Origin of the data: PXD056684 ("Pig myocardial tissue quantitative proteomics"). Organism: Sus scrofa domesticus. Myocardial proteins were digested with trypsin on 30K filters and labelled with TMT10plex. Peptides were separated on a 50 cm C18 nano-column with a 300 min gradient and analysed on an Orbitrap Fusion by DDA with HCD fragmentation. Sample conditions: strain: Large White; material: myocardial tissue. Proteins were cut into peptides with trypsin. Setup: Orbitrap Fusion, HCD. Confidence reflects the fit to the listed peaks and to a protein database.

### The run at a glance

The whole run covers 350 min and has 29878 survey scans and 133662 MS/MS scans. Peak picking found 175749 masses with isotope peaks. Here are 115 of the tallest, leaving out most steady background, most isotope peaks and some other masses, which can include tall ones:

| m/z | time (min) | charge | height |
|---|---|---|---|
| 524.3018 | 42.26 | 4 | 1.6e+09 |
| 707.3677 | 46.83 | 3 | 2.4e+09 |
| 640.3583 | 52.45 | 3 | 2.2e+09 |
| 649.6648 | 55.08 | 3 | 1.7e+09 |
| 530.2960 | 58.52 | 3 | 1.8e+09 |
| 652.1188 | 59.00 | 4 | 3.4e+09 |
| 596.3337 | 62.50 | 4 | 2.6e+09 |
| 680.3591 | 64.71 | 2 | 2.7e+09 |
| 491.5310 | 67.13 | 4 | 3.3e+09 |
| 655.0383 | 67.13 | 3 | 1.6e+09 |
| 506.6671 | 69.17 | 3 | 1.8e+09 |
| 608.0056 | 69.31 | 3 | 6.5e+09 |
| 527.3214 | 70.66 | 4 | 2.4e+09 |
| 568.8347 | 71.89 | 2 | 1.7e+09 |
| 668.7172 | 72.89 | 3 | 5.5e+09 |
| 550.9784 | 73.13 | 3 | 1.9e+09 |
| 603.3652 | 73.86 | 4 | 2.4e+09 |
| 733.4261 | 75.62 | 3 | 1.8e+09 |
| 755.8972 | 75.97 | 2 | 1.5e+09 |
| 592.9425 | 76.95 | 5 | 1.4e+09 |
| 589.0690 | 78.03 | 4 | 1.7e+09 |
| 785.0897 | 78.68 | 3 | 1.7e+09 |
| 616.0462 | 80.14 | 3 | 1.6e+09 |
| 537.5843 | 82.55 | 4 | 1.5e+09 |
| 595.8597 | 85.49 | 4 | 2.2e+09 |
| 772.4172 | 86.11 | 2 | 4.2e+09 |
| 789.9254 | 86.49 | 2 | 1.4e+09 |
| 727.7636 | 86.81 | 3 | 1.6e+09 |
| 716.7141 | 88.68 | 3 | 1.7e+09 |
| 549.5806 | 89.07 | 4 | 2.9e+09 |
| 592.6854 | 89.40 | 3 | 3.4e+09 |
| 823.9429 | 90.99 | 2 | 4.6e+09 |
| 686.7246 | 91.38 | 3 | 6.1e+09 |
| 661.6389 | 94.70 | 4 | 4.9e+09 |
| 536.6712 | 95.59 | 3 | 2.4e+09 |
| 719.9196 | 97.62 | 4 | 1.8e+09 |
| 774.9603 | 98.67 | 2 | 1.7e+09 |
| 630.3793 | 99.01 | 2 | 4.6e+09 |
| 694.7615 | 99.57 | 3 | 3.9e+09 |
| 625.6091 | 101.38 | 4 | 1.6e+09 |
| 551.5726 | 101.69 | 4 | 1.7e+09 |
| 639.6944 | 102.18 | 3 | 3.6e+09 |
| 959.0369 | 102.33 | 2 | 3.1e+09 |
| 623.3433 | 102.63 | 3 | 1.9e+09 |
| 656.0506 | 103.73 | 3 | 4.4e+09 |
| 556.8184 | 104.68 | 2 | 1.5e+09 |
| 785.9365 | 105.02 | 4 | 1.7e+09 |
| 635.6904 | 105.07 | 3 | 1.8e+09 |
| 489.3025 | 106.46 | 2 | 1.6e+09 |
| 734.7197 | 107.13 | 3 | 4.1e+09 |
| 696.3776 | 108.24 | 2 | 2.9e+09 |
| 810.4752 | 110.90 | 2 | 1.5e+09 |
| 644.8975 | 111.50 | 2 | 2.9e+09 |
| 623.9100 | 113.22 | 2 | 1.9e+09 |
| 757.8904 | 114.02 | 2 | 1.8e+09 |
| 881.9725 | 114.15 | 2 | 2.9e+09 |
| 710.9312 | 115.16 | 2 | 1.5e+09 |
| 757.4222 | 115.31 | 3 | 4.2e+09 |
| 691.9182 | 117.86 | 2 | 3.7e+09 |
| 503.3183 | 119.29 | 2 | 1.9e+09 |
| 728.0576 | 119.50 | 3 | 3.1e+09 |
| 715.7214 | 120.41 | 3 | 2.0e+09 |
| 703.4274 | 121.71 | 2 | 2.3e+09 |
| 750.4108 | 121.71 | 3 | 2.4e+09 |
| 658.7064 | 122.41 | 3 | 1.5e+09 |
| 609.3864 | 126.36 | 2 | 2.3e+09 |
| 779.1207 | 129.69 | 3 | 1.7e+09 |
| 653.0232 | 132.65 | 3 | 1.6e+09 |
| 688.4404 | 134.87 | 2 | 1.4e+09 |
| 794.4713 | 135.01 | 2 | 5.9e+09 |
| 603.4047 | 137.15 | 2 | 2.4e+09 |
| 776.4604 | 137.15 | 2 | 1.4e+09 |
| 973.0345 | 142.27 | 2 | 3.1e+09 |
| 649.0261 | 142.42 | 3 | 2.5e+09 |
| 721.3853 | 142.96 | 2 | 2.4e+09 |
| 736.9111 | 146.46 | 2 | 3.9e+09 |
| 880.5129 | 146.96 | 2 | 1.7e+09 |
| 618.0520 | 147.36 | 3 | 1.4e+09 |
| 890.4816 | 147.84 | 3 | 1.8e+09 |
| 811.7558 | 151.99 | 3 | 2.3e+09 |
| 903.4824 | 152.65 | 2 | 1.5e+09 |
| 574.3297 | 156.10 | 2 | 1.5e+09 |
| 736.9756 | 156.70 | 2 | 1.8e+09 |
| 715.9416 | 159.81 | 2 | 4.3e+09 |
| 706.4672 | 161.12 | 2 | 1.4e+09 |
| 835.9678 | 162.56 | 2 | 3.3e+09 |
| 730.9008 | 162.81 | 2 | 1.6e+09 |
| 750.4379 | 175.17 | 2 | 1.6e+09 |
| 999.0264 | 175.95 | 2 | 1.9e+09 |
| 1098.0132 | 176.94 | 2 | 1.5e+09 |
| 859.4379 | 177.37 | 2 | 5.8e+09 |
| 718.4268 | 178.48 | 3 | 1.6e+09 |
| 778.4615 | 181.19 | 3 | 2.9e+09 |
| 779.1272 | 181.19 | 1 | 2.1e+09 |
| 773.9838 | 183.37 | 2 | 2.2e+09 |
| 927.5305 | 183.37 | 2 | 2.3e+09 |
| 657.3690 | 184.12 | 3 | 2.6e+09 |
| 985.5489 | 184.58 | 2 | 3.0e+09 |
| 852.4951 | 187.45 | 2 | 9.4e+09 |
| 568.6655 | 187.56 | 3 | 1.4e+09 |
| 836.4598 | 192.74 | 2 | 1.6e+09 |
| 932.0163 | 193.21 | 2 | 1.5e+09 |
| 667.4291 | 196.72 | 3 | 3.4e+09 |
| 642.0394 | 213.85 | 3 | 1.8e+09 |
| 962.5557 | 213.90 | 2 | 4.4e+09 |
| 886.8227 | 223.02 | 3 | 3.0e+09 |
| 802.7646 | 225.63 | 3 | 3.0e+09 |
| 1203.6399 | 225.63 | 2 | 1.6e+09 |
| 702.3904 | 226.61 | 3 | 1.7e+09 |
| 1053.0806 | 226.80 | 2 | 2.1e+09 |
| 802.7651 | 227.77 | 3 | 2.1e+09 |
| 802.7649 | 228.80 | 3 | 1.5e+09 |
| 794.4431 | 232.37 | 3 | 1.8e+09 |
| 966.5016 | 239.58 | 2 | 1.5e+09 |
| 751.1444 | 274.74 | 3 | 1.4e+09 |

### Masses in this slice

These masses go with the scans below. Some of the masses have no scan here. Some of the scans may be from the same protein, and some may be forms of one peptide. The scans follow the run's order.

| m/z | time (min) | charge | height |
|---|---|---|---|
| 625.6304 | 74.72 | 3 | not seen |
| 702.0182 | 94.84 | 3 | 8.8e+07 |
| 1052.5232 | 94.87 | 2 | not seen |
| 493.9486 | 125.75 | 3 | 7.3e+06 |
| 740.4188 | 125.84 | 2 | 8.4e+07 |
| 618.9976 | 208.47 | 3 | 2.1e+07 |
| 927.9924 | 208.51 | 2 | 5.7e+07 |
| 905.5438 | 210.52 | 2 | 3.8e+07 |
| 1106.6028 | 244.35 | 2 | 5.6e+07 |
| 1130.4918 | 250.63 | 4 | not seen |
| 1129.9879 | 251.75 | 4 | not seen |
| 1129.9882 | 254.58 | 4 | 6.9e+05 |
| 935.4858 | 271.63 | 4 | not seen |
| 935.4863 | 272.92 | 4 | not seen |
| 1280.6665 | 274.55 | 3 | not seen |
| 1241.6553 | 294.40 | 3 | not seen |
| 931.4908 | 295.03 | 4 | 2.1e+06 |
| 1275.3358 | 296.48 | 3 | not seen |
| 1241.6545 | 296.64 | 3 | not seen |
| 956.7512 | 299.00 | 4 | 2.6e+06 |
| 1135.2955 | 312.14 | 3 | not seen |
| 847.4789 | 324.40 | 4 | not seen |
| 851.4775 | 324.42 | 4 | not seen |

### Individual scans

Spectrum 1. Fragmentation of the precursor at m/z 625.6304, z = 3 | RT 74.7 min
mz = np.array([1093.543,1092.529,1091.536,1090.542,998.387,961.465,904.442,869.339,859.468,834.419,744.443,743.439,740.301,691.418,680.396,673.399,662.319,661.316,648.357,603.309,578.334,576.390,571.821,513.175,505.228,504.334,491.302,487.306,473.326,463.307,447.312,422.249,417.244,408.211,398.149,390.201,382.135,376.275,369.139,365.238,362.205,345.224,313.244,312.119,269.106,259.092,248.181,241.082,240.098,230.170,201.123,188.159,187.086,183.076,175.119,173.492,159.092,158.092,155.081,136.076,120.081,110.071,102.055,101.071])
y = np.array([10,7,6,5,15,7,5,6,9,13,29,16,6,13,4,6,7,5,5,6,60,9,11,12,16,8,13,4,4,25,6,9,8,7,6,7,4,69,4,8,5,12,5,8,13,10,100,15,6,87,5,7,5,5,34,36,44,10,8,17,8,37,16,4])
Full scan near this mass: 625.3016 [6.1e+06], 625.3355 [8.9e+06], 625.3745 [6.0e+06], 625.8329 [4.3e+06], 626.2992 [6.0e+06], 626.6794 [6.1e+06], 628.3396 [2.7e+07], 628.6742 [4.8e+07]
ID: MHEDINEEWISDK(tmt) [very high]
Protein: NADH-ubiquinone oxidoreductase 75 kDa subunit, mitochondrial (NDUFS1, A0A8D1AAL8)
Interpreted peaks:
376.275,y1
491.302,y2
578.334,y3
691.418,y4
269.106,b2
398.149,b3
513.175,b4
740.301,b6
869.339,b7
998.387,b8
382.135,internal HED
102.055,imm E
110.071,imm H
159.092,imm W
230.170,cleaved tag

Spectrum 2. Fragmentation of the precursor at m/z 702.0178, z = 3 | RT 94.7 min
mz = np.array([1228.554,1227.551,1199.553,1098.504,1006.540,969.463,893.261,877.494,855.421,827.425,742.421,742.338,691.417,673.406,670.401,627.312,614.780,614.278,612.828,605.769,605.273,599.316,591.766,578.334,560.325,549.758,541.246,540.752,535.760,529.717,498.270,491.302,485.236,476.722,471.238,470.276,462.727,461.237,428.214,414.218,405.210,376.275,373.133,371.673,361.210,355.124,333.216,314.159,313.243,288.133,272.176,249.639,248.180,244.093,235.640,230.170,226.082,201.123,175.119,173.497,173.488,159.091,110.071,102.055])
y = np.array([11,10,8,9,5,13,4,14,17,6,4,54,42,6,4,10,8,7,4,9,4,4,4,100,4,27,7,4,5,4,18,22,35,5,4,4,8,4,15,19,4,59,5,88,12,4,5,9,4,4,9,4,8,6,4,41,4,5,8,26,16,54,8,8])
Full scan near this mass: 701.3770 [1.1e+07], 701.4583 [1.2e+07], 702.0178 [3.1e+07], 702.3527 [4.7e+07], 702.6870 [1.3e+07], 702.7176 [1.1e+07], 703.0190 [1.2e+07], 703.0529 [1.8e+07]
Against scan 1, the neutral mass is about 229.16 Da heavier. The peaks in common include that scan's y1, y2, y3 and y4. Shifted by that mass: that scan's b2 to 498.270, b3 to 627.312, b4 to 742.338, b6 to 969.463, b7 to 1098.504.
ID: (tmt)-MHEDINEEWISDK(tmt) [very high]
Protein: NADH-ubiquinone oxidoreductase 75 kDa subunit, mitochondrial (NDUFS1, A0A8D1AAL8)
Interpreted peaks:
376.275,y1
491.302,y2
578.334,y3
691.417,y4
877.494,y5
1006.540,y6
361.210,b1
498.270,b2
249.639,b2(2+)
627.312,b3
314.159,b3(2+)
742.338,b4
371.673,b4(2+)
855.421,b5
428.214,b5(2+)
969.463,b6
485.236,b6(2+)
1098.504,b7
549.758,b7(2+)
1227.551,b8
614.278,b8(2+)
560.325,y3-H2O
673.406,y4-H2O
476.722,b6-NH3(2+)
540.752,b7-H2O(2+)
541.246,b7-NH3(2+)
605.273,b8-H2O(2+)
605.769,b8-NH3(2+)
333.216,a1
470.276,a2
599.316,a3
827.425,a5
1199.553,a8
201.123,internal IS
226.082,internal NE-H2O
244.093,internal NE
355.124,internal NEE-H2O
373.133,internal NEE
102.055,imm E
110.071,imm H
159.091,imm W
230.170,cleaved tag
614.780,b8(2+) iso1
1228.554,b8 iso1

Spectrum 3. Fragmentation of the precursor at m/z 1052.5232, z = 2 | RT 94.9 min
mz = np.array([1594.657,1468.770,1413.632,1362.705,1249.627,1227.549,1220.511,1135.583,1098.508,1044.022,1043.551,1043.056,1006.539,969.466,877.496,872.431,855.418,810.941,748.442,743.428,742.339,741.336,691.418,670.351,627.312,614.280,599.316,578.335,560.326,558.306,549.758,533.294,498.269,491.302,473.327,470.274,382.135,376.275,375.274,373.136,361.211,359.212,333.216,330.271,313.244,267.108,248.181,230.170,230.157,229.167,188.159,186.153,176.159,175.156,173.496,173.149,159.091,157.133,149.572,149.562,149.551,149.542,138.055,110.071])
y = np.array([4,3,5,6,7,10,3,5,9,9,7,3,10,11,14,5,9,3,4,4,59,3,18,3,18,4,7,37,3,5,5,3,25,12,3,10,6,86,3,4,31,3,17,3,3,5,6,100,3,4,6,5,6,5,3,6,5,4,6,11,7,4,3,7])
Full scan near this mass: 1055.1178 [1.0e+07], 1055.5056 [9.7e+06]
Same neutral mass as scan 2, in a different charge state and at about the same time. Recurring here: scan 2's b8, b8(2+), y1, y2, y3, y4, y5 and y6.
ID: (tmt)-MHEDINEEWISDK(tmt) [very high]
Protein: NADH-ubiquinone oxidoreductase 75 kDa subunit, mitochondrial (NDUFS1, A0A8D1AAL8)
Interpreted peaks:
376.275,y1
491.302,y2
578.335,y3
691.418,y4
877.496,y5
1006.539,y6
1135.583,y7
1249.627,y8
1362.705,y9
361.211,b1
498.269,b2
627.312,b3
742.339,b4
855.418,b5
969.466,b6
1098.508,b7
549.758,b7(2+)
1227.549,b8
614.280,b8(2+)
1413.632,b9
560.326,y3-H2O
333.216,a1
470.274,a2
599.316,a3
267.108,internal HE
373.136,internal NEE
382.135,internal HED
110.071,imm H
159.091,imm W
230.170,cleaved tag

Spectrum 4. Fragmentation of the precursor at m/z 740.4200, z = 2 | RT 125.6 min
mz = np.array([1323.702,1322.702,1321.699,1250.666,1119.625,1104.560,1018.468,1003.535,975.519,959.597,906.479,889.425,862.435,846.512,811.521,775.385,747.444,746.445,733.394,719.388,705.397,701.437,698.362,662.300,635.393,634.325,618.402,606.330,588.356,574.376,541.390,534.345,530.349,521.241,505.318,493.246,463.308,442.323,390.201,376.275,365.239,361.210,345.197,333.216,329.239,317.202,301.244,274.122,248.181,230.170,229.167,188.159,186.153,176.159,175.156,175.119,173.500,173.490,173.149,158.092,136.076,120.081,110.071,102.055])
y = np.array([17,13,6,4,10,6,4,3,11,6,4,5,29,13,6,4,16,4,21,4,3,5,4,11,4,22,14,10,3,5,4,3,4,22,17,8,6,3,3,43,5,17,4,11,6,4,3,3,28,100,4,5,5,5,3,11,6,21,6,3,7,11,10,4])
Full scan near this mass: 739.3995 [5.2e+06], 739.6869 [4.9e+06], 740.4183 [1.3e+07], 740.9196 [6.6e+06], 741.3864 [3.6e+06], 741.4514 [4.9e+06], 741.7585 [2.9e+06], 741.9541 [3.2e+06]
ID: (tmt)-MC(cam)LVEIEK(tmt) [very high]
Protein: NADH-ubiquinone oxidoreductase 75 kDa subunit, mitochondrial (NDUFS1, A0A8D1AAL8)
Interpreted peaks:
376.275,y1
505.318,y2
618.402,y3
747.444,y4
846.512,y5
959.597,y6
1119.625,y7
361.210,b1
521.241,b2
634.325,b3
733.394,b4
862.435,b5
975.519,b6
1104.560,b7
333.216,a1
493.246,a2
606.330,a3
705.397,a4
274.122,internal C(cam)L
102.055,imm E
230.170,cleaved tag
Probable second peptide in the scan: (tmt)-VIVVGNPANTNC(cam)LTASK(tmt) [z=3] - b2 442.323, y2 463.308, y3 534.345, b3 541.390, y4 635.393, b6 811.521

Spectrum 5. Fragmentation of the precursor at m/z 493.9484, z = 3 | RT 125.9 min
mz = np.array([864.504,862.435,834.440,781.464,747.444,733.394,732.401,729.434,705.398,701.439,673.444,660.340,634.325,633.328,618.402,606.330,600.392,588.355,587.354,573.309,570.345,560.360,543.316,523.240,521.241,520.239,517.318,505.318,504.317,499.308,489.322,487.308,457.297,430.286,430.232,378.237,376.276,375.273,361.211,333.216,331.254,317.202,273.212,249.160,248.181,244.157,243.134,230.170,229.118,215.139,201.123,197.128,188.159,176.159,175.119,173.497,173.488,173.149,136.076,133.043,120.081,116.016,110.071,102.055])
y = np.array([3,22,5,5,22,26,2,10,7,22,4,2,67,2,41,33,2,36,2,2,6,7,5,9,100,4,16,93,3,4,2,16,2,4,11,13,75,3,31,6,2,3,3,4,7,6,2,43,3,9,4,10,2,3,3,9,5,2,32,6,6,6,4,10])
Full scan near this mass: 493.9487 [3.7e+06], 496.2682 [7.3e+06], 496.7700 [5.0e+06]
The same neutral mass as scan 4, in a different charge state and at about the same time. The peaks in common include scan 4's b2, b3, b4, b5, y1, y2, y3 and y4.
ID: (tmt)-MC(cam)LVEIEK(tmt) [very high]
Protein: NADH-ubiquinone oxidoreductase 75 kDa subunit, mitochondrial (NDUFS1, A0A8D1AAL8)
Interpreted peaks:
376.276,y1
505.318,y2
618.402,y3
747.444,y4
361.211,b1
521.241,b2
634.325,b3
733.394,b4
862.435,b5
487.308,y2-H2O
244.157,y2-H2O(2+)
600.392,y3-H2O
729.434,y4-H2O
333.216,a1
606.330,a3
705.398,a4
834.440,a5
201.123,internal VE-CO
215.139,internal EI-CO
229.118,internal VE
243.134,internal EI
102.055,imm E
133.043,imm C(cam)
230.170,cleaved tag

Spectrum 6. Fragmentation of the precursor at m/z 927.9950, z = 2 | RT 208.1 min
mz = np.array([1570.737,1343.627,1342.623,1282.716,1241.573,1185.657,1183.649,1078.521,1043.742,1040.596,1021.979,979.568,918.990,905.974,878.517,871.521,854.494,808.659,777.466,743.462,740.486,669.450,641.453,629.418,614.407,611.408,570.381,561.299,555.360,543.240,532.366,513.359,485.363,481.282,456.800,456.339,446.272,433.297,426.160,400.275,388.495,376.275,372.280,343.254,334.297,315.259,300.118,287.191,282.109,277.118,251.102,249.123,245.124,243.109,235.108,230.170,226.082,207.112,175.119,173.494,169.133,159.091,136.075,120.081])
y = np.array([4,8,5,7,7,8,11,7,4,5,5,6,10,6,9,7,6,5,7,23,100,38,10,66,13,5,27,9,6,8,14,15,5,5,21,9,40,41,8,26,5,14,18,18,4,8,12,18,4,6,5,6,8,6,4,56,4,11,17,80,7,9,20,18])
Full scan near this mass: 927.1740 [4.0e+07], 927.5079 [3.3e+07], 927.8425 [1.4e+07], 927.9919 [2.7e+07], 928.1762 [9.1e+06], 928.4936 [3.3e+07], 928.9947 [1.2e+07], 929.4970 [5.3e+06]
ID: (tmt)-GLLTYTTWEDALSR [very high]
Protein: NADH-ubiquinone oxidoreductase 75 kDa subunit, mitochondrial (NDUFS1, A0A8D1AAL8)
Interpreted peaks:
175.119,y1
446.272,y4
561.299,y5
1078.521,y9
1241.573,y10
1342.623,y11
287.191,b1
400.275,b2
513.359,b3
614.407,b4
777.466,b5
878.517,b6
979.568,b7
245.124,y2-NH3
372.280,a2
485.363,a3
918.990,prec-H2O(2+)
136.075,imm Y
159.091,imm W
230.170,cleaved tag
Probable second peptide in the scan: (tmt)-IINVAPSDSGVYSFEVQNPVGK(tmt) [z=3] - y1 376.275, y2 433.297, b2 456.339, y3 532.366, b3 570.381, y4 629.418, b4 669.450, b5 740.486, y5 743.462, y6 871.521, b10 1183.649, b11 1282.716

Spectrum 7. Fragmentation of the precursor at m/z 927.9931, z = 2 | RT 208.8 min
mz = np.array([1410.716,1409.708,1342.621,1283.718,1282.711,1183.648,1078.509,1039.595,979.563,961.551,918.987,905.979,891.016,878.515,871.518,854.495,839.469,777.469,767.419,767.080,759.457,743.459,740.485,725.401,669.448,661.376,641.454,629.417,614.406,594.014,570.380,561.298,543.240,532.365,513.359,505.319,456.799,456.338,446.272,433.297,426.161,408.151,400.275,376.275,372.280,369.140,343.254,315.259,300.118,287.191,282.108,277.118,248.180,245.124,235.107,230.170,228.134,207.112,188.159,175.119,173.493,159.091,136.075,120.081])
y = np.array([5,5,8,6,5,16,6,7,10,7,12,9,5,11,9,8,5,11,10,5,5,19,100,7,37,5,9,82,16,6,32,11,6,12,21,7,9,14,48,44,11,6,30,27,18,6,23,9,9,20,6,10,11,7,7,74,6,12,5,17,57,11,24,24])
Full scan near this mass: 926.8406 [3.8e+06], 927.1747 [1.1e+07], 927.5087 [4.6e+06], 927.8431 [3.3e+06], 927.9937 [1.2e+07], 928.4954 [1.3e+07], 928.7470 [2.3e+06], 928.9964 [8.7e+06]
The same precursor as scan 6. Shared peaks include scan 6's b5, b6, b7, y1, y4, y5, y9 and y11.
ID: (tmt)-GLLTYTTWEDALSR [very high]
Protein: NADH-ubiquinone oxidoreductase 75 kDa subunit, mitochondrial (NDUFS1, A0A8D1AAL8)
Interpreted peaks:
175.119,y1
446.272,y4
561.298,y5
1078.509,y9
1342.621,y11
287.191,b1
400.275,b2
513.359,b3
614.406,b4
777.469,b5
878.515,b6
979.563,b7
1409.708,b10
245.124,y2-NH3
759.457,b5-H2O
961.551,b7-H2O
372.280,a2
918.987,prec-H2O(2+)
136.075,imm Y
159.091,imm W
230.170,cleaved tag
1410.716,b10 iso1
Probable second peptide in the scan: (tmt)-IINVAPSDSGVYSFEVQNPVGK(tmt) [z=3] - y1 376.275, y2 433.297, b2 456.338, y3 532.365, b3 570.380, y4 629.417, b4 669.448, b5 740.485, y5 743.459, y6 871.518, b8 1039.595, b10 1183.648, b11 1282.711

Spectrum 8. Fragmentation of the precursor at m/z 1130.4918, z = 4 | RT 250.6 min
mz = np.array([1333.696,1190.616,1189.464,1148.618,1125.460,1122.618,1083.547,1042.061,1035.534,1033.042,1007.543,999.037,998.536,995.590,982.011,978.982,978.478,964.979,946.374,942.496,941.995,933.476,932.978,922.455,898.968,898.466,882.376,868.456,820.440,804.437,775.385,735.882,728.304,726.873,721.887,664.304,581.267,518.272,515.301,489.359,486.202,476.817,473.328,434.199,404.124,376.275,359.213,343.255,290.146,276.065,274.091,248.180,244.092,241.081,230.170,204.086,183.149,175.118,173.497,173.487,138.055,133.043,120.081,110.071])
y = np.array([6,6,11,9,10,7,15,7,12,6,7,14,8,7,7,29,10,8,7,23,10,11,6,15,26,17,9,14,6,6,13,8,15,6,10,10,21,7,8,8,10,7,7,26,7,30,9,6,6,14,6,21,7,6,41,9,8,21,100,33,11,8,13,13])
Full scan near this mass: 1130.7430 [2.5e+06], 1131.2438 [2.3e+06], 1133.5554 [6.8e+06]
ID: (tmt)-EGVMEFLLANHPLDC(cam)PIC(cam)DQGGEC(cam)DLQDQSMM(ox)FGSDR selected as M+2 [high]; alternatively (tmt)-EGVMEFLLANHPLDC(cam)PIC(cam)DQGGEC(cam)DLQDQSM(ox)MFGSDR selected as M+2 [very low]
The site of the modification is ambiguous.
Protein: NADH-ubiquinone oxidoreductase 75 kDa subunit, mitochondrial (NDUFS1, A0A8D1AAL8)
Interpreted peaks (top candidate):
175.118,y1
290.146,y2
434.199,y4
581.267,y5
728.304,y6
946.374,y8
1189.464,y10
359.213,b1
515.301,b3
775.385,b5
922.455,b6
1035.534,b7
1148.618,b8
1333.696,b10
735.882,b11(2+)
898.466,b14(2+)
978.478,b15(2+)
1083.547,b17(2+)
664.304,y6-CH4SO
882.376,y8-CH4SO
1125.460,y10-CH4SO
726.873,b11-H2O(2+)
1007.543,a7
244.092,internal GGE
404.124,internal C(cam)DQ
486.202,internal PLDC(cam)
110.071,imm H
120.081,imm F
133.043,imm C(cam)
230.170,cleaved tag
898.968,b14(2+) iso1
978.982,b15(2+) iso1

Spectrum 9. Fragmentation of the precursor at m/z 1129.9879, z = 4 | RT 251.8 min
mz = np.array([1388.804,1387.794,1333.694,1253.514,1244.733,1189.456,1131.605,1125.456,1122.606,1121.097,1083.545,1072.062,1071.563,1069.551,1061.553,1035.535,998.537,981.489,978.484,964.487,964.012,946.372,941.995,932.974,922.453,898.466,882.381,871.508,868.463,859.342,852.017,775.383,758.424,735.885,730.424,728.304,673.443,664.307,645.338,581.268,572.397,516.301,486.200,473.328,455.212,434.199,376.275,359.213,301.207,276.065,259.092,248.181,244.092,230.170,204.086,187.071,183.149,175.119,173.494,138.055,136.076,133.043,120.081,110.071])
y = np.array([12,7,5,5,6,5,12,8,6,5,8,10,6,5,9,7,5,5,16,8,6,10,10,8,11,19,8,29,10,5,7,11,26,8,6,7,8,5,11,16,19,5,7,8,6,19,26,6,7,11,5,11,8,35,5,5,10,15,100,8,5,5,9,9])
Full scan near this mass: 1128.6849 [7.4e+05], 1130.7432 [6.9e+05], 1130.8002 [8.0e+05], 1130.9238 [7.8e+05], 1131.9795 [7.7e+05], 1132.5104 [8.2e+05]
ID: (tmt)-EGVMEFLLANHPLDC(cam)PIC(cam)DQGGEC(cam)DLQDQSMM(ox)FGSDR [moderate]; alternatively (tmt)-EGVMEFLLANHPLDC(cam)PIC(cam)DQGGEC(cam)DLQDQSM(ox)MFGSDR [very low]
The site of the modification is ambiguous.
Protein: NADH-ubiquinone oxidoreductase 75 kDa subunit, mitochondrial (NDUFS1, A0A8D1AAL8)
Interpreted peaks (top candidate):
175.119,y1
434.199,y4
581.268,y5
728.304,y6
859.342,y7
946.372,y8
1189.456,y10
359.213,b1
775.383,b5
922.453,b6
1035.535,b7
1333.694,b10
735.885,b11(2+)
898.466,b14(2+)
978.484,b15(2+)
1083.545,b17(2+)
664.307,y6-CH4SO
882.381,y8-CH4SO
1125.456,y10-CH4SO
1253.514,y11-CH4SO
244.092,internal GGE
486.200,internal PLDC(cam)
110.071,imm H
120.081,imm F
133.043,imm C(cam)
230.170,cleaved tag

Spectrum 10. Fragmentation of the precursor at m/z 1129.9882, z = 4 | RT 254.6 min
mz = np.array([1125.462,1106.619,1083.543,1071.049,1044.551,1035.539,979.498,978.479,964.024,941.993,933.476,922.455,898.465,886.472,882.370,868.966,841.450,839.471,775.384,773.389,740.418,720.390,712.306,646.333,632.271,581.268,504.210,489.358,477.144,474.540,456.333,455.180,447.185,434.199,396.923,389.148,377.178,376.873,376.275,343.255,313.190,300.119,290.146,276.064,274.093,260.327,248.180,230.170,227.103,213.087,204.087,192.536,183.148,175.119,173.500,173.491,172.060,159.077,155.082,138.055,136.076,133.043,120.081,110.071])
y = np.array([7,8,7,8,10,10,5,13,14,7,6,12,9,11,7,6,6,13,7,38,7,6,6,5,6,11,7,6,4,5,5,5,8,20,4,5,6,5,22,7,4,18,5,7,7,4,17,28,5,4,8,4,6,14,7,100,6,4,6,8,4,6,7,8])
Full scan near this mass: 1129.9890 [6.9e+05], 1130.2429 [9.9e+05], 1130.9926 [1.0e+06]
ID: (tmt)-EGVMEFLLANHPLDC(cam)PIC(cam)DQGGEC(cam)DLQDQSM(ox)MFGSDR [high]; alternatively (tmt)-EGVMEFLLANHPLDC(cam)PIC(cam)DQGGEC(cam)DLQDQSMM(ox)FGSDR [very low]
The site of the modification is ambiguous.
Protein: NADH-ubiquinone oxidoreductase 75 kDa subunit, mitochondrial (NDUFS1, A0A8D1AAL8)
Interpreted peaks (top candidate):
175.119,y1
290.146,y2
377.178,y3
434.199,y4
581.268,y5
712.306,y6
646.333,b4
775.384,b5
922.455,b6
1035.539,b7
898.465,b14(2+)
978.479,b15(2+)
1083.543,b17(2+)
882.370,y8-CH4SO
1125.462,y10-CH4SO
389.148,internal LDC(cam)
110.071,imm H
120.081,imm F
133.043,imm C(cam)
230.170,cleaved tag

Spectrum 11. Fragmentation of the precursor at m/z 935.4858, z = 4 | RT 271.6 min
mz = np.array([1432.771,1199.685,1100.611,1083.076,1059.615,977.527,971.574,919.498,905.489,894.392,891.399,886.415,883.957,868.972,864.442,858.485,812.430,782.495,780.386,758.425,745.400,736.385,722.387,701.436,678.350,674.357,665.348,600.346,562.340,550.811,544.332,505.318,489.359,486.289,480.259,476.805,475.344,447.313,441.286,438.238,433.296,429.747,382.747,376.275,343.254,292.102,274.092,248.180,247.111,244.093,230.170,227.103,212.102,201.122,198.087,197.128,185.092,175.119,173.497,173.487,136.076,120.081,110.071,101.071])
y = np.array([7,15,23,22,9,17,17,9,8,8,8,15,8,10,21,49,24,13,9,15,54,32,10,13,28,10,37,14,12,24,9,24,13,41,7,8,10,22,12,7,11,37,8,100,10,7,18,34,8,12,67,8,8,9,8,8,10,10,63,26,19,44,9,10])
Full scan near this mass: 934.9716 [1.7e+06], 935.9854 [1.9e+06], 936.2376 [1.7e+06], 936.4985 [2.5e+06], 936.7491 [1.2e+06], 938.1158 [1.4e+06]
ID: (tmt)-ATAASNLIEVFVDGQSVM(ox)VEPGTTVLQAC(cam)EK(tmt) [low]; alternatively (tmt)-ATAASNLIEVFVDGQSVMVEP(ox)GTTVLQAC(cam)EK(tmt) [very low]
The site of the modification is ambiguous.
Protein: NADH-ubiquinone oxidoreductase 75 kDa subunit, mitochondrial (NDUFS1, A0A8D1AAL8)
Interpreted peaks (top candidate):
376.275,y1
505.318,y2
665.348,y3
736.385,y4
864.442,y5
977.527,y6
1432.771,y11
544.332,b4
745.400,b6
858.485,b7
971.574,b8
1100.611,b9
1199.685,b10
480.259,y6-H2O(2+)
101.071,imm Q
120.081,imm F
230.170,cleaved tag

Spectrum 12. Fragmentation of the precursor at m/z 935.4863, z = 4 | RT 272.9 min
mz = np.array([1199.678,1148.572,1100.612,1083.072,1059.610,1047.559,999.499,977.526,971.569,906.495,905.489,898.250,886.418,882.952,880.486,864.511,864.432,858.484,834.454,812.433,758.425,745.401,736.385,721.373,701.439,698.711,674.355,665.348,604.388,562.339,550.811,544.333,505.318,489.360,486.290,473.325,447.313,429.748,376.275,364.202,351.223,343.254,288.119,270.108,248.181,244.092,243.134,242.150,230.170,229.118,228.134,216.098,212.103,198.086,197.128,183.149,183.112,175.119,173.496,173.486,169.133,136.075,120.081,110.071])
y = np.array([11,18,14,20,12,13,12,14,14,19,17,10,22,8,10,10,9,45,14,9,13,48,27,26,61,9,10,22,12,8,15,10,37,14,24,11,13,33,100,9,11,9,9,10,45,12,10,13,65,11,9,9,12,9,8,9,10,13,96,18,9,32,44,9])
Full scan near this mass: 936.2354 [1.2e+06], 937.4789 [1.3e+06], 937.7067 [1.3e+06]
ID: (tmt)-ATAASNLIEVFVDGQSVMVEP(ox)GTTVLQAC(cam)EK(tmt) [moderate]; alternatively (tmt)-ATAASNLIEVFVDGQSVM(ox)VEPGTTVLQAC(cam)EK(tmt) [very low]
The site of the modification is ambiguous.
Protein: NADH-ubiquinone oxidoreductase 75 kDa subunit, mitochondrial (NDUFS1, A0A8D1AAL8)
Interpreted peaks (top candidate):
376.275,y1
505.318,y2
665.348,y3
736.385,y4
864.432,y5
977.526,y6
544.333,b4
745.401,b6
858.484,b7
971.569,b8
1100.612,b9
1199.678,b10
120.081,imm F
230.170,cleaved tag

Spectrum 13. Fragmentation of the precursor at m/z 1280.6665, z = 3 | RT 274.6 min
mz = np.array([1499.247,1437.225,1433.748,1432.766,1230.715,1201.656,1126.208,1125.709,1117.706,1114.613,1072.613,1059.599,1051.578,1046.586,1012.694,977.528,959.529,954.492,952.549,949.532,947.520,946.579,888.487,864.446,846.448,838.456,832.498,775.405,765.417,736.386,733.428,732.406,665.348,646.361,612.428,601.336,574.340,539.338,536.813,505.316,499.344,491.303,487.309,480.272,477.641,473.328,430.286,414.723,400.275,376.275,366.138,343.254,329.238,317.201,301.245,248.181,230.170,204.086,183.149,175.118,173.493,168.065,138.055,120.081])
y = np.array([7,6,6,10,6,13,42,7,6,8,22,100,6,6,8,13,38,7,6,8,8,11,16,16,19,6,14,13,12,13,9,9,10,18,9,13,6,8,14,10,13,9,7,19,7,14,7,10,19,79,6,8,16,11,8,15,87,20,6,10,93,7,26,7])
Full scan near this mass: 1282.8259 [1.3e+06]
ID: (tmt)-TATAASNLIEVFVDGQSVM(ox)VEPGTTVLQAC(cam)EK(tmt) [moderate]; alternatively (tmt)-TATAASNLIEVFVDGQSVMVEP(ox)GTTVLQAC(cam)EK(tmt) [very low]
The site of the modification is ambiguous.
Protein: NADH-ubiquinone oxidoreductase 75 kDa subunit, mitochondrial (NDUFS1, A0A8D1AAL8)
Interpreted peaks (top candidate):
376.275,y1
505.316,y2
665.348,y3
736.386,y4
864.446,y5
977.528,y6
1432.766,y11
574.340,b4
732.406,b6
846.448,b7
959.529,b8
1072.613,b9
1201.656,b10
487.309,y2-H2O
120.081,imm F
230.170,cleaved tag

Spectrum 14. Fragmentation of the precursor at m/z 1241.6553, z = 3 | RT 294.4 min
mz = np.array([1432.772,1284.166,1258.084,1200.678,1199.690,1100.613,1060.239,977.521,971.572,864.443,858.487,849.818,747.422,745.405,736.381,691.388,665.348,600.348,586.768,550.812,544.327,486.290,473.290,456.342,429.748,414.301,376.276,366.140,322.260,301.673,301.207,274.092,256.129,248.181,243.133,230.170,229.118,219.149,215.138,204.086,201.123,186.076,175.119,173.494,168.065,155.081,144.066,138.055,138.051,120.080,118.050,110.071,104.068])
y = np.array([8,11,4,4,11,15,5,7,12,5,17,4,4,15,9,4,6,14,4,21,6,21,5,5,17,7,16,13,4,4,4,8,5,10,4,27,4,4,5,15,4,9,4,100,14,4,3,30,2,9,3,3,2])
ID: (tmt)-ATAASNLIEVFVDGQSVMVEPGTTVLQAC(cam)EK(tmt) [high]
Protein: NADH-ubiquinone oxidoreductase 75 kDa subunit, mitochondrial (NDUFS1, A0A8D1AAL8)
Interpreted peaks:
376.276,y1
665.348,y3
736.381,y4
864.443,y5
977.521,y6
1432.772,y11
301.207,b1
473.290,b3
544.327,b4
745.405,b6
858.487,b7
971.572,b8
1100.613,b9
1199.690,b10
256.129,internal PGT
120.080,imm F
230.170,cleaved tag

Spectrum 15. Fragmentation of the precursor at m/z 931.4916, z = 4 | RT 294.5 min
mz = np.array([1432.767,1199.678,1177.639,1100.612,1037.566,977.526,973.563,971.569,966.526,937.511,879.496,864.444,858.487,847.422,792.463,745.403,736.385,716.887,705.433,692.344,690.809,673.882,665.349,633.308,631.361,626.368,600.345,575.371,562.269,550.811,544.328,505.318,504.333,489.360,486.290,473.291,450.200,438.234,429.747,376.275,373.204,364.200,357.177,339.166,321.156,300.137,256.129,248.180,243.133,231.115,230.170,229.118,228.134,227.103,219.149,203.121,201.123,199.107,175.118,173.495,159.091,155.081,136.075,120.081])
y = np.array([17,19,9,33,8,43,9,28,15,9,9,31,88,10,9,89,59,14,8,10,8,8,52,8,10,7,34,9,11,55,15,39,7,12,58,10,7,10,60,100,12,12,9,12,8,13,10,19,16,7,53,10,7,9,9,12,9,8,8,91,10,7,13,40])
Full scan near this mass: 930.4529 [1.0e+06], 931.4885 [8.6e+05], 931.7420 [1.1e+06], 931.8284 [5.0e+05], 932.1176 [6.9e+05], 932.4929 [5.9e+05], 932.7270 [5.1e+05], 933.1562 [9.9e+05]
The same neutral mass as scan 14, in a different charge state and at about the same time. The peaks in common include that scan's b9, b10, y1, y3, y4, y5, y6 and y11.
ID: (tmt)-ATAASNLIEVFVDGQSVMVEPGTTVLQAC(cam)EK(tmt) [very high]
Protein: NADH-ubiquinone oxidoreductase 75 kDa subunit, mitochondrial (NDUFS1, A0A8D1AAL8)
Interpreted peaks:
376.275,y1
505.318,y2
665.349,y3
736.385,y4
864.444,y5
977.526,y6
1177.639,y8
1432.767,y11
716.887,y11(2+)
473.291,b3
544.328,b4
631.361,b5
745.403,b6
858.487,b7
971.569,b8
1100.612,b9
1199.678,b10
847.422,y5-NH3
155.081,internal PG
199.107,internal EP-CO
201.123,internal TV
203.121,internal VM-CO
227.103,internal EP
228.134,internal NL
229.118,internal EV
231.115,internal VM
243.133,internal IE
256.129,internal PGT
357.177,internal PGTT
120.081,imm F
230.170,cleaved tag

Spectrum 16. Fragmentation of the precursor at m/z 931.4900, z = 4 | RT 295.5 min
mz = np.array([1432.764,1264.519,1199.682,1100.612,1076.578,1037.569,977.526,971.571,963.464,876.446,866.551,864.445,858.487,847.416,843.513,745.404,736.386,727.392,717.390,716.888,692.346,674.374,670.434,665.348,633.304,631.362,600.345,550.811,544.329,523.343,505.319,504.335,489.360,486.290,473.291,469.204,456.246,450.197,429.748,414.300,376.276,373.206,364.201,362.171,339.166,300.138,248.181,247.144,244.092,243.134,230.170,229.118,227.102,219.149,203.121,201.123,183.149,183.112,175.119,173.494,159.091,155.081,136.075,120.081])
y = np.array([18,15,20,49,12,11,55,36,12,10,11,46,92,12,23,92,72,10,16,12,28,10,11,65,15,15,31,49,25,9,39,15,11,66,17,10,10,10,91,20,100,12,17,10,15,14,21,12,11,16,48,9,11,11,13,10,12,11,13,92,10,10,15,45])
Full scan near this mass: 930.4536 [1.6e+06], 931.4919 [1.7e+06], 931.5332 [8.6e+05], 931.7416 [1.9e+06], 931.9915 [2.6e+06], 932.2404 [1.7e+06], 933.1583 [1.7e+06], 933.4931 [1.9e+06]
The same precursor as scan 15. The peaks in common include that scan's y1, y2, y3, y4, y5, y6, y11 and y11(2+).
ID: (tmt)-ATAASNLIEVFVDGQSVMVEPGTTVLQAC(cam)EK(tmt) [very high]
Protein: NADH-ubiquinone oxidoreductase 75 kDa subunit, mitochondrial (NDUFS1, A0A8D1AAL8)
Interpreted peaks:
376.276,y1
505.319,y2
665.348,y3
736.386,y4
864.445,y5
977.526,y6
1432.764,y11
716.888,y11(2+)
473.291,b3
544.329,b4
631.362,b5
745.404,b6
858.487,b7
971.571,b8
1100.612,b9
1199.682,b10
847.416,y5-NH3
727.392,b6-H2O
155.081,internal PG
183.112,internal TV-H2O
201.123,internal TV
219.149,internal VF-CO
227.102,internal EP
229.118,internal EV
243.134,internal IE
247.144,internal VF
362.171,internal FVD
456.246,internal PGTTV
120.081,imm F
230.170,cleaved tag
717.390,y11(2+) iso1

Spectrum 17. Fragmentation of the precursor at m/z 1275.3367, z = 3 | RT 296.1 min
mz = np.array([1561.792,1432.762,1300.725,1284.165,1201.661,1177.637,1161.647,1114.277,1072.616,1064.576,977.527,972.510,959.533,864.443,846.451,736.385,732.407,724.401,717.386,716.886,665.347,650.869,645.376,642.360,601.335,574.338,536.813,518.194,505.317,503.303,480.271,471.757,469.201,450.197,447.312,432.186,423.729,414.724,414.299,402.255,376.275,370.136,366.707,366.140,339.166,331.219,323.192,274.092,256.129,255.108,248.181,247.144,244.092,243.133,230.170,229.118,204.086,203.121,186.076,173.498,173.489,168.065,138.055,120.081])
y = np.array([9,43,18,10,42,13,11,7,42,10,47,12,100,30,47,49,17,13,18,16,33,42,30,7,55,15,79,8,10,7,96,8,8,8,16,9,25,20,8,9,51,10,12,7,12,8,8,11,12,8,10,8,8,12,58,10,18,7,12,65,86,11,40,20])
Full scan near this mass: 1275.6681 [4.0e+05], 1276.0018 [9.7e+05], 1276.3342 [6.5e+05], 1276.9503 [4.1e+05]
Against scan 14, this peptide measures about 101.04 Da heavier. The peaks in common include scan 14's y1, y3, y4, y5, y6 and y11. Moved by the same mass: scan 14's b1 to 402.255 (b2 here), b3 to 574.338 (b4 here), b4 to 645.376 (b5 here), b6 to 846.451 (b7 here), b7 to 959.533 (b8 here).
ID: (tmt)-TATAASNLIEVFVDGQSVMVEPGTTVLQAC(cam)EK(tmt) [very high]
Protein: NADH-ubiquinone oxidoreductase 75 kDa subunit, mitochondrial (NDUFS1, A0A8D1AAL8)
Interpreted peaks:
376.275,y1
505.317,y2
665.347,y3
736.385,y4
864.443,y5
977.527,y6
1177.637,y8
1432.762,y11
716.886,y11(2+)
331.219,b1
402.255,b2
503.303,b3
574.338,b4
645.376,b5
732.407,b6
846.451,b7
959.533,b8
1072.616,b9
1201.661,b10
1300.725,b11
229.118,internal EV
243.133,internal IE
247.144,internal VF
256.129,internal PGT
120.081,imm F
230.170,cleaved tag
717.386,y11(2+) iso1

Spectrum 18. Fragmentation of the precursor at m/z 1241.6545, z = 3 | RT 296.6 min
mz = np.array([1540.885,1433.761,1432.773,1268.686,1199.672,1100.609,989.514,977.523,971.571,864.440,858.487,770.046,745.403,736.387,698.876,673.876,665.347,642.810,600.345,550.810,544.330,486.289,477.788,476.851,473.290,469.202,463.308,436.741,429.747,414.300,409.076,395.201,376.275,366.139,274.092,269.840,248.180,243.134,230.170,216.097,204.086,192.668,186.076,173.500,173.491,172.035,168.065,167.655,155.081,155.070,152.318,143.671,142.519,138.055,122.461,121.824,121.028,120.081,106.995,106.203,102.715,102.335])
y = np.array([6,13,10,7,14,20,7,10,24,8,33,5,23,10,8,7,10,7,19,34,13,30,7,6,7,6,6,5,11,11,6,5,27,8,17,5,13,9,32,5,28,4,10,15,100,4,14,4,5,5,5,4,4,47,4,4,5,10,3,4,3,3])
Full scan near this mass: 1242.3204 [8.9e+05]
The same precursor as scan 14, but 2 min later. The peaks in common include scan 14's b9, b10, y1, y3, y4, y5, y6 and y11.
ID: (tmt)-ATAASNLIEVFVDGQSVMVEPGTTVLQAC(cam)EK(tmt) [high]
Protein: NADH-ubiquinone oxidoreductase 75 kDa subunit, mitochondrial (NDUFS1, A0A8D1AAL8)
Interpreted peaks:
376.275,y1
665.347,y3
736.387,y4
864.440,y5
977.523,y6
1432.773,y11
989.514,y16(2+)
473.290,b3
544.330,b4
745.403,b6
858.487,b7
971.571,b8
1100.609,b9
1199.672,b10
120.081,imm F
230.170,cleaved tag

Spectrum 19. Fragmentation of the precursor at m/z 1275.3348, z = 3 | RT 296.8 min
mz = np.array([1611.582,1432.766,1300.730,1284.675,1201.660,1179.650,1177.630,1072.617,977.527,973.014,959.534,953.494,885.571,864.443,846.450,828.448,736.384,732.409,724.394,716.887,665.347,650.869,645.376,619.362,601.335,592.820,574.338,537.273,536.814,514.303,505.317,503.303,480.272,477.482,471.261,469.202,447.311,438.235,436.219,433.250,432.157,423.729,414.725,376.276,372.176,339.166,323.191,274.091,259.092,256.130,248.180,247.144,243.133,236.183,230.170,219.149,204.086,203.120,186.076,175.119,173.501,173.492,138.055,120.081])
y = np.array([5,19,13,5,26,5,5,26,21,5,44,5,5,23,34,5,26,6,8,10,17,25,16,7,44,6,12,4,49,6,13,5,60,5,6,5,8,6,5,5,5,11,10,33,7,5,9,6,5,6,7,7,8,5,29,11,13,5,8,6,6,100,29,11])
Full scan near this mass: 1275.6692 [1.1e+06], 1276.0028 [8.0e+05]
Same precursor as scan 17. Recurring here: scan 17's y1, y2, y3, y4, y5, y6, y11 and y11(2+).
ID: (tmt)-TATAASNLIEVFVDGQSVMVEPGTTVLQAC(cam)EK(tmt) [very high]
Protein: NADH-ubiquinone oxidoreductase 75 kDa subunit, mitochondrial (NDUFS1, A0A8D1AAL8)
Interpreted peaks:
376.276,y1
505.317,y2
665.347,y3
736.384,y4
864.443,y5
977.527,y6
1432.766,y11
716.887,y11(2+)
503.303,b3
574.338,b4
645.376,b5
732.409,b6
846.450,b7
959.534,b8
1072.617,b9
1201.660,b10
1300.730,b11
219.149,internal VF-CO
243.133,internal IE
247.144,internal VF
256.130,internal PGT
120.081,imm F
230.170,cleaved tag

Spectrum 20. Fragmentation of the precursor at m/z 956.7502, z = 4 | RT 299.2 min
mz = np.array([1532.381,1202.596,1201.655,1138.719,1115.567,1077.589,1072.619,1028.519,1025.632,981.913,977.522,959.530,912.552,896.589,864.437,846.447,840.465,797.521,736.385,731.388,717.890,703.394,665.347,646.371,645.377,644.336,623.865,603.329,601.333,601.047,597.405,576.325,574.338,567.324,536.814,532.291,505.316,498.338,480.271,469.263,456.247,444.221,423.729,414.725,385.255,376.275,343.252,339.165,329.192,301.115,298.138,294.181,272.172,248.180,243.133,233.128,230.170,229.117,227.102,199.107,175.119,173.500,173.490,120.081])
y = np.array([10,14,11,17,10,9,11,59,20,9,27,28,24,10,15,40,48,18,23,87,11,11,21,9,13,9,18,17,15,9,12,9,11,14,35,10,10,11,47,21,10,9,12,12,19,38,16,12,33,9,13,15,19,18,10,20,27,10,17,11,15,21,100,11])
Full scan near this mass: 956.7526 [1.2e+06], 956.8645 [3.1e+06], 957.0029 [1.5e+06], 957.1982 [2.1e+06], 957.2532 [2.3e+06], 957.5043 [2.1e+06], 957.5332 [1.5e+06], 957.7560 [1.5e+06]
Same neutral mass as scan 19, in a different charge state, but 2 min later. The peaks in common include that scan's b9, b10, y1, y2, y3, y4, y5 and y6.
ID: (tmt)-TATAASNLIEVFVDGQSVMVEPGTTVLQAC(cam)EK(tmt) [high]
Protein: NADH-ubiquinone oxidoreductase 75 kDa subunit, mitochondrial (NDUFS1, A0A8D1AAL8)
Interpreted peaks:
376.275,y1
505.316,y2
665.347,y3
736.385,y4
864.437,y5
977.522,y6
574.338,b4
645.377,b5
846.447,b7
959.530,b8
1072.619,b9
1201.655,b10
301.115,internal DGQ
456.247,internal PGTTV
120.081,imm F
230.170,cleaved tag

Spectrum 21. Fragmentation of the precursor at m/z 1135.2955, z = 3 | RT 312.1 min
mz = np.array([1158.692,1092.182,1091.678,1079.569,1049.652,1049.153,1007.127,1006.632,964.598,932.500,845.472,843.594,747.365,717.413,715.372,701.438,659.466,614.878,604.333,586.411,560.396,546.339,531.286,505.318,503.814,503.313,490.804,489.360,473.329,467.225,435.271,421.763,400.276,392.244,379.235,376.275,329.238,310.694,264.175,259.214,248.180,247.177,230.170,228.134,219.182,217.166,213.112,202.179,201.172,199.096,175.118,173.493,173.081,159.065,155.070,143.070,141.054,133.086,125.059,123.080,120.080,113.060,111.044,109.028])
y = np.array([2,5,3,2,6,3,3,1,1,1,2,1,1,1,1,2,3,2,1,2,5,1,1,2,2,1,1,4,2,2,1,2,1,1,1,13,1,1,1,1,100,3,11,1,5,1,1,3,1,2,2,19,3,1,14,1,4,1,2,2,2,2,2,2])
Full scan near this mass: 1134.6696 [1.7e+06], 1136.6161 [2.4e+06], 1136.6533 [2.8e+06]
ID: (tmt)-VAGM(ox)LQSFQGNDVAAIAGGLVDAEALVALK(tmt) selected as M+1 [high]
Protein: NADH-ubiquinone oxidoreductase 75 kDa subunit, mitochondrial (NDUFS1, A0A8D1AAL8)
Interpreted peaks:
376.275,y1
489.360,y2
560.396,y3
659.466,y4
843.594,y6
1158.692,y9
329.238,b1
400.276,b2
604.333,b4
717.413,b5
845.472,b6
932.500,b7
1079.569,b8
120.080,imm F
230.170,cleaved tag

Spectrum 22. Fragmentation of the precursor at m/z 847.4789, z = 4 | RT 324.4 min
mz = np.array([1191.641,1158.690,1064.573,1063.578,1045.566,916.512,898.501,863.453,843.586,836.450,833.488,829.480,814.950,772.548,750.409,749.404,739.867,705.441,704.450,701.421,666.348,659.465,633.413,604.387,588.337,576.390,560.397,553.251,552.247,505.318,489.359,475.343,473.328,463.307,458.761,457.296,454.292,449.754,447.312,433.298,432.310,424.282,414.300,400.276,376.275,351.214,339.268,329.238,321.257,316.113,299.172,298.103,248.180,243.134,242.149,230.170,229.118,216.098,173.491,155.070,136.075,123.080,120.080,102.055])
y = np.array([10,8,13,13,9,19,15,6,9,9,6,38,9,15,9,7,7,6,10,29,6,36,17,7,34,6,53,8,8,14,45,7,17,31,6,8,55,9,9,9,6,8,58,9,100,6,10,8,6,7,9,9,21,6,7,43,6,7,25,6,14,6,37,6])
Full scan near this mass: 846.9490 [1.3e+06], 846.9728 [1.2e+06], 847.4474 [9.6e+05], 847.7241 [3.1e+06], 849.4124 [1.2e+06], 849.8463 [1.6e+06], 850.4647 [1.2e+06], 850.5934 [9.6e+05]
ID: (tmt)-VAGMLQSFQGNDVAAIAGGLVDAEALVALK(tmt) [high]
Protein: NADH-ubiquinone oxidoreductase 75 kDa subunit, mitochondrial (NDUFS1, A0A8D1AAL8)
Interpreted peaks:
376.275,y1
489.359,y2
560.397,y3
659.465,y4
772.548,y5
843.586,y6
1158.690,y9
329.238,b1
400.276,b2
457.296,b3
588.337,b4
701.421,b5
829.480,b6
916.512,b7
1063.578,b8
1191.641,b9
898.501,b7-H2O
1045.566,b8-H2O
216.098,internal QS
242.149,internal LQ
298.103,internal DAE-H2O
299.172,internal IAGG
316.113,internal DAE
102.055,imm E
120.080,imm F
230.170,cleaved tag
1064.573,b8 iso1

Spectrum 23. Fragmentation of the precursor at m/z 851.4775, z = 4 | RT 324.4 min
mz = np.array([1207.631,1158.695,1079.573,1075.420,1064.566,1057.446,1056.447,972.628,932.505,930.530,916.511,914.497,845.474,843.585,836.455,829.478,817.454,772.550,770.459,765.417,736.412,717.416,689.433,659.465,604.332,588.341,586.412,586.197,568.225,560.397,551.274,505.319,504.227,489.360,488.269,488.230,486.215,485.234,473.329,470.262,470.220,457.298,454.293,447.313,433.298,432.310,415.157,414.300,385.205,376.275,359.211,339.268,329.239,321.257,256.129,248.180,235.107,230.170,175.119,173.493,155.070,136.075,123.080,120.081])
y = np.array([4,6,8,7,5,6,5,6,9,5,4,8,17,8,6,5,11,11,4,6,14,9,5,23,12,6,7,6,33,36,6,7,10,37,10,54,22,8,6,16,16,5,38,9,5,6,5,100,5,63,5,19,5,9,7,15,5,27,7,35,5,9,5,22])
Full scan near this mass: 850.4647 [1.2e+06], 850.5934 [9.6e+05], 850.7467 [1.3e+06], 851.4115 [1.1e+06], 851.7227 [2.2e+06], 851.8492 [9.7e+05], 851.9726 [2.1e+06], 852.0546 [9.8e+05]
Against scan 22, this peptide measures about 15.99 Da heavier. Shared peaks include that scan's b3, y1, y2, y3, y4, y5, y6 and y9. Shifted by that mass: that scan's b4 to 604.332, b5 to 717.416, b6 to 845.474, b7 to 932.505, b8 to 1079.573.
ID: (tmt)-VAGM(ox)LQSFQGNDVAAIAGGLVDAEALVALK(tmt) [high]
Protein: NADH-ubiquinone oxidoreductase 75 kDa subunit, mitochondrial (NDUFS1, A0A8D1AAL8)
Interpreted peaks:
376.275,y1
489.360,y2
560.397,y3
659.465,y4
772.550,y5
843.585,y6
972.628,y7
1158.695,y9
329.239,b1
457.298,b3
604.332,b4
717.416,b5
845.474,b6
932.505,b7
1079.573,b8
1207.631,b9
914.497,b7-H2O
385.205,internal GLVD
415.157,internal QGND
120.081,imm F
230.170,cleaved tag

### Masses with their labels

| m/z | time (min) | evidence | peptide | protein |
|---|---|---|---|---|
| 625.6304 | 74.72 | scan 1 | MHEDINEEWISDK(tmt) | NDUFS1 |
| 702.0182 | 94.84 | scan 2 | (tmt)-MHEDINEEWISDK(tmt) | NDUFS1 |
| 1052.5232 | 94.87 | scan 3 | (tmt)-MHEDINEEWISDK(tmt) | NDUFS1 |
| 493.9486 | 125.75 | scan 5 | (tmt)-MC(cam)LVEIEK(tmt) | NDUFS1 |
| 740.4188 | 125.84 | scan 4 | (tmt)-MC(cam)LVEIEK(tmt) | NDUFS1 |
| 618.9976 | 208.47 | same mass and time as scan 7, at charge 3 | (tmt)-GLLTYTTWEDALSR | NDUFS1 |
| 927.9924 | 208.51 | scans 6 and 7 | (tmt)-GLLTYTTWEDALSR | NDUFS1 |
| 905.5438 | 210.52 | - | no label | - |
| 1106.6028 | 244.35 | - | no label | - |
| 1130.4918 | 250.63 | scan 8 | (tmt)-EGVMEFLLANHPLDC(cam)PIC(cam)DQGGEC(cam)DLQDQSMM(ox)FGSDR selected as M+2 (site uncertain) | NDUFS1 |
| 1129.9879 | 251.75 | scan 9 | (tmt)-EGVMEFLLANHPLDC(cam)PIC(cam)DQGGEC(cam)DLQDQSMM(ox)FGSDR (site uncertain) | NDUFS1 |
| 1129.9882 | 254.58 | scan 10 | (tmt)-EGVMEFLLANHPLDC(cam)PIC(cam)DQGGEC(cam)DLQDQSM(ox)MFGSDR (site uncertain) | NDUFS1 |
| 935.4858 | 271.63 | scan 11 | (tmt)-ATAASNLIEVFVDGQSVM(ox)VEPGTTVLQAC(cam)EK(tmt) (site uncertain) | NDUFS1 |
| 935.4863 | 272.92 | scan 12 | (tmt)-ATAASNLIEVFVDGQSVMVEP(ox)GTTVLQAC(cam)EK(tmt) (site uncertain) | NDUFS1 |
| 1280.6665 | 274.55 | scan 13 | (tmt)-TATAASNLIEVFVDGQSVM(ox)VEPGTTVLQAC(cam)EK(tmt) (site uncertain) | NDUFS1 |
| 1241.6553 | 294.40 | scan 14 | (tmt)-ATAASNLIEVFVDGQSVMVEPGTTVLQAC(cam)EK(tmt) | NDUFS1 |
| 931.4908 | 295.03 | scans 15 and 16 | (tmt)-ATAASNLIEVFVDGQSVMVEPGTTVLQAC(cam)EK(tmt) | NDUFS1 |
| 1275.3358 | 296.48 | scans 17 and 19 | (tmt)-TATAASNLIEVFVDGQSVMVEPGTTVLQAC(cam)EK(tmt) | NDUFS1 |
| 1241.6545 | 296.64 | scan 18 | (tmt)-ATAASNLIEVFVDGQSVMVEPGTTVLQAC(cam)EK(tmt) | NDUFS1 |
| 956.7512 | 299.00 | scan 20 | (tmt)-TATAASNLIEVFVDGQSVMVEPGTTVLQAC(cam)EK(tmt) | NDUFS1 |
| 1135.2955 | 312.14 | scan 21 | (tmt)-VAGM(ox)LQSFQGNDVAAIAGGLVDAEALVALK(tmt) selected as M+1 | NDUFS1 |
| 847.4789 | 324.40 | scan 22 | (tmt)-VAGMLQSFQGNDVAAIAGGLVDAEALVALK(tmt) | NDUFS1 |
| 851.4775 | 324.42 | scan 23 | (tmt)-VAGM(ox)LQSFQGNDVAAIAGGLVDAEALVALK(tmt) | NDUFS1 |

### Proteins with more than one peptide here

- Scans 1, 2, 3, 4, 5, 6, 7, 8, 9, 10, 11, 12, 13, 14, 15, 16, 17, 18, 19, 20, 21, 22 and 23: 7 peptides of NADH-ubiquinone oxidoreductase 75 kDa subunit, mitochondrial (NDUFS1, A0A8D1AAL8). These scans cover residues 46-77, 99-106, 136-172, 299-311 and 334-377 of its 749 residues.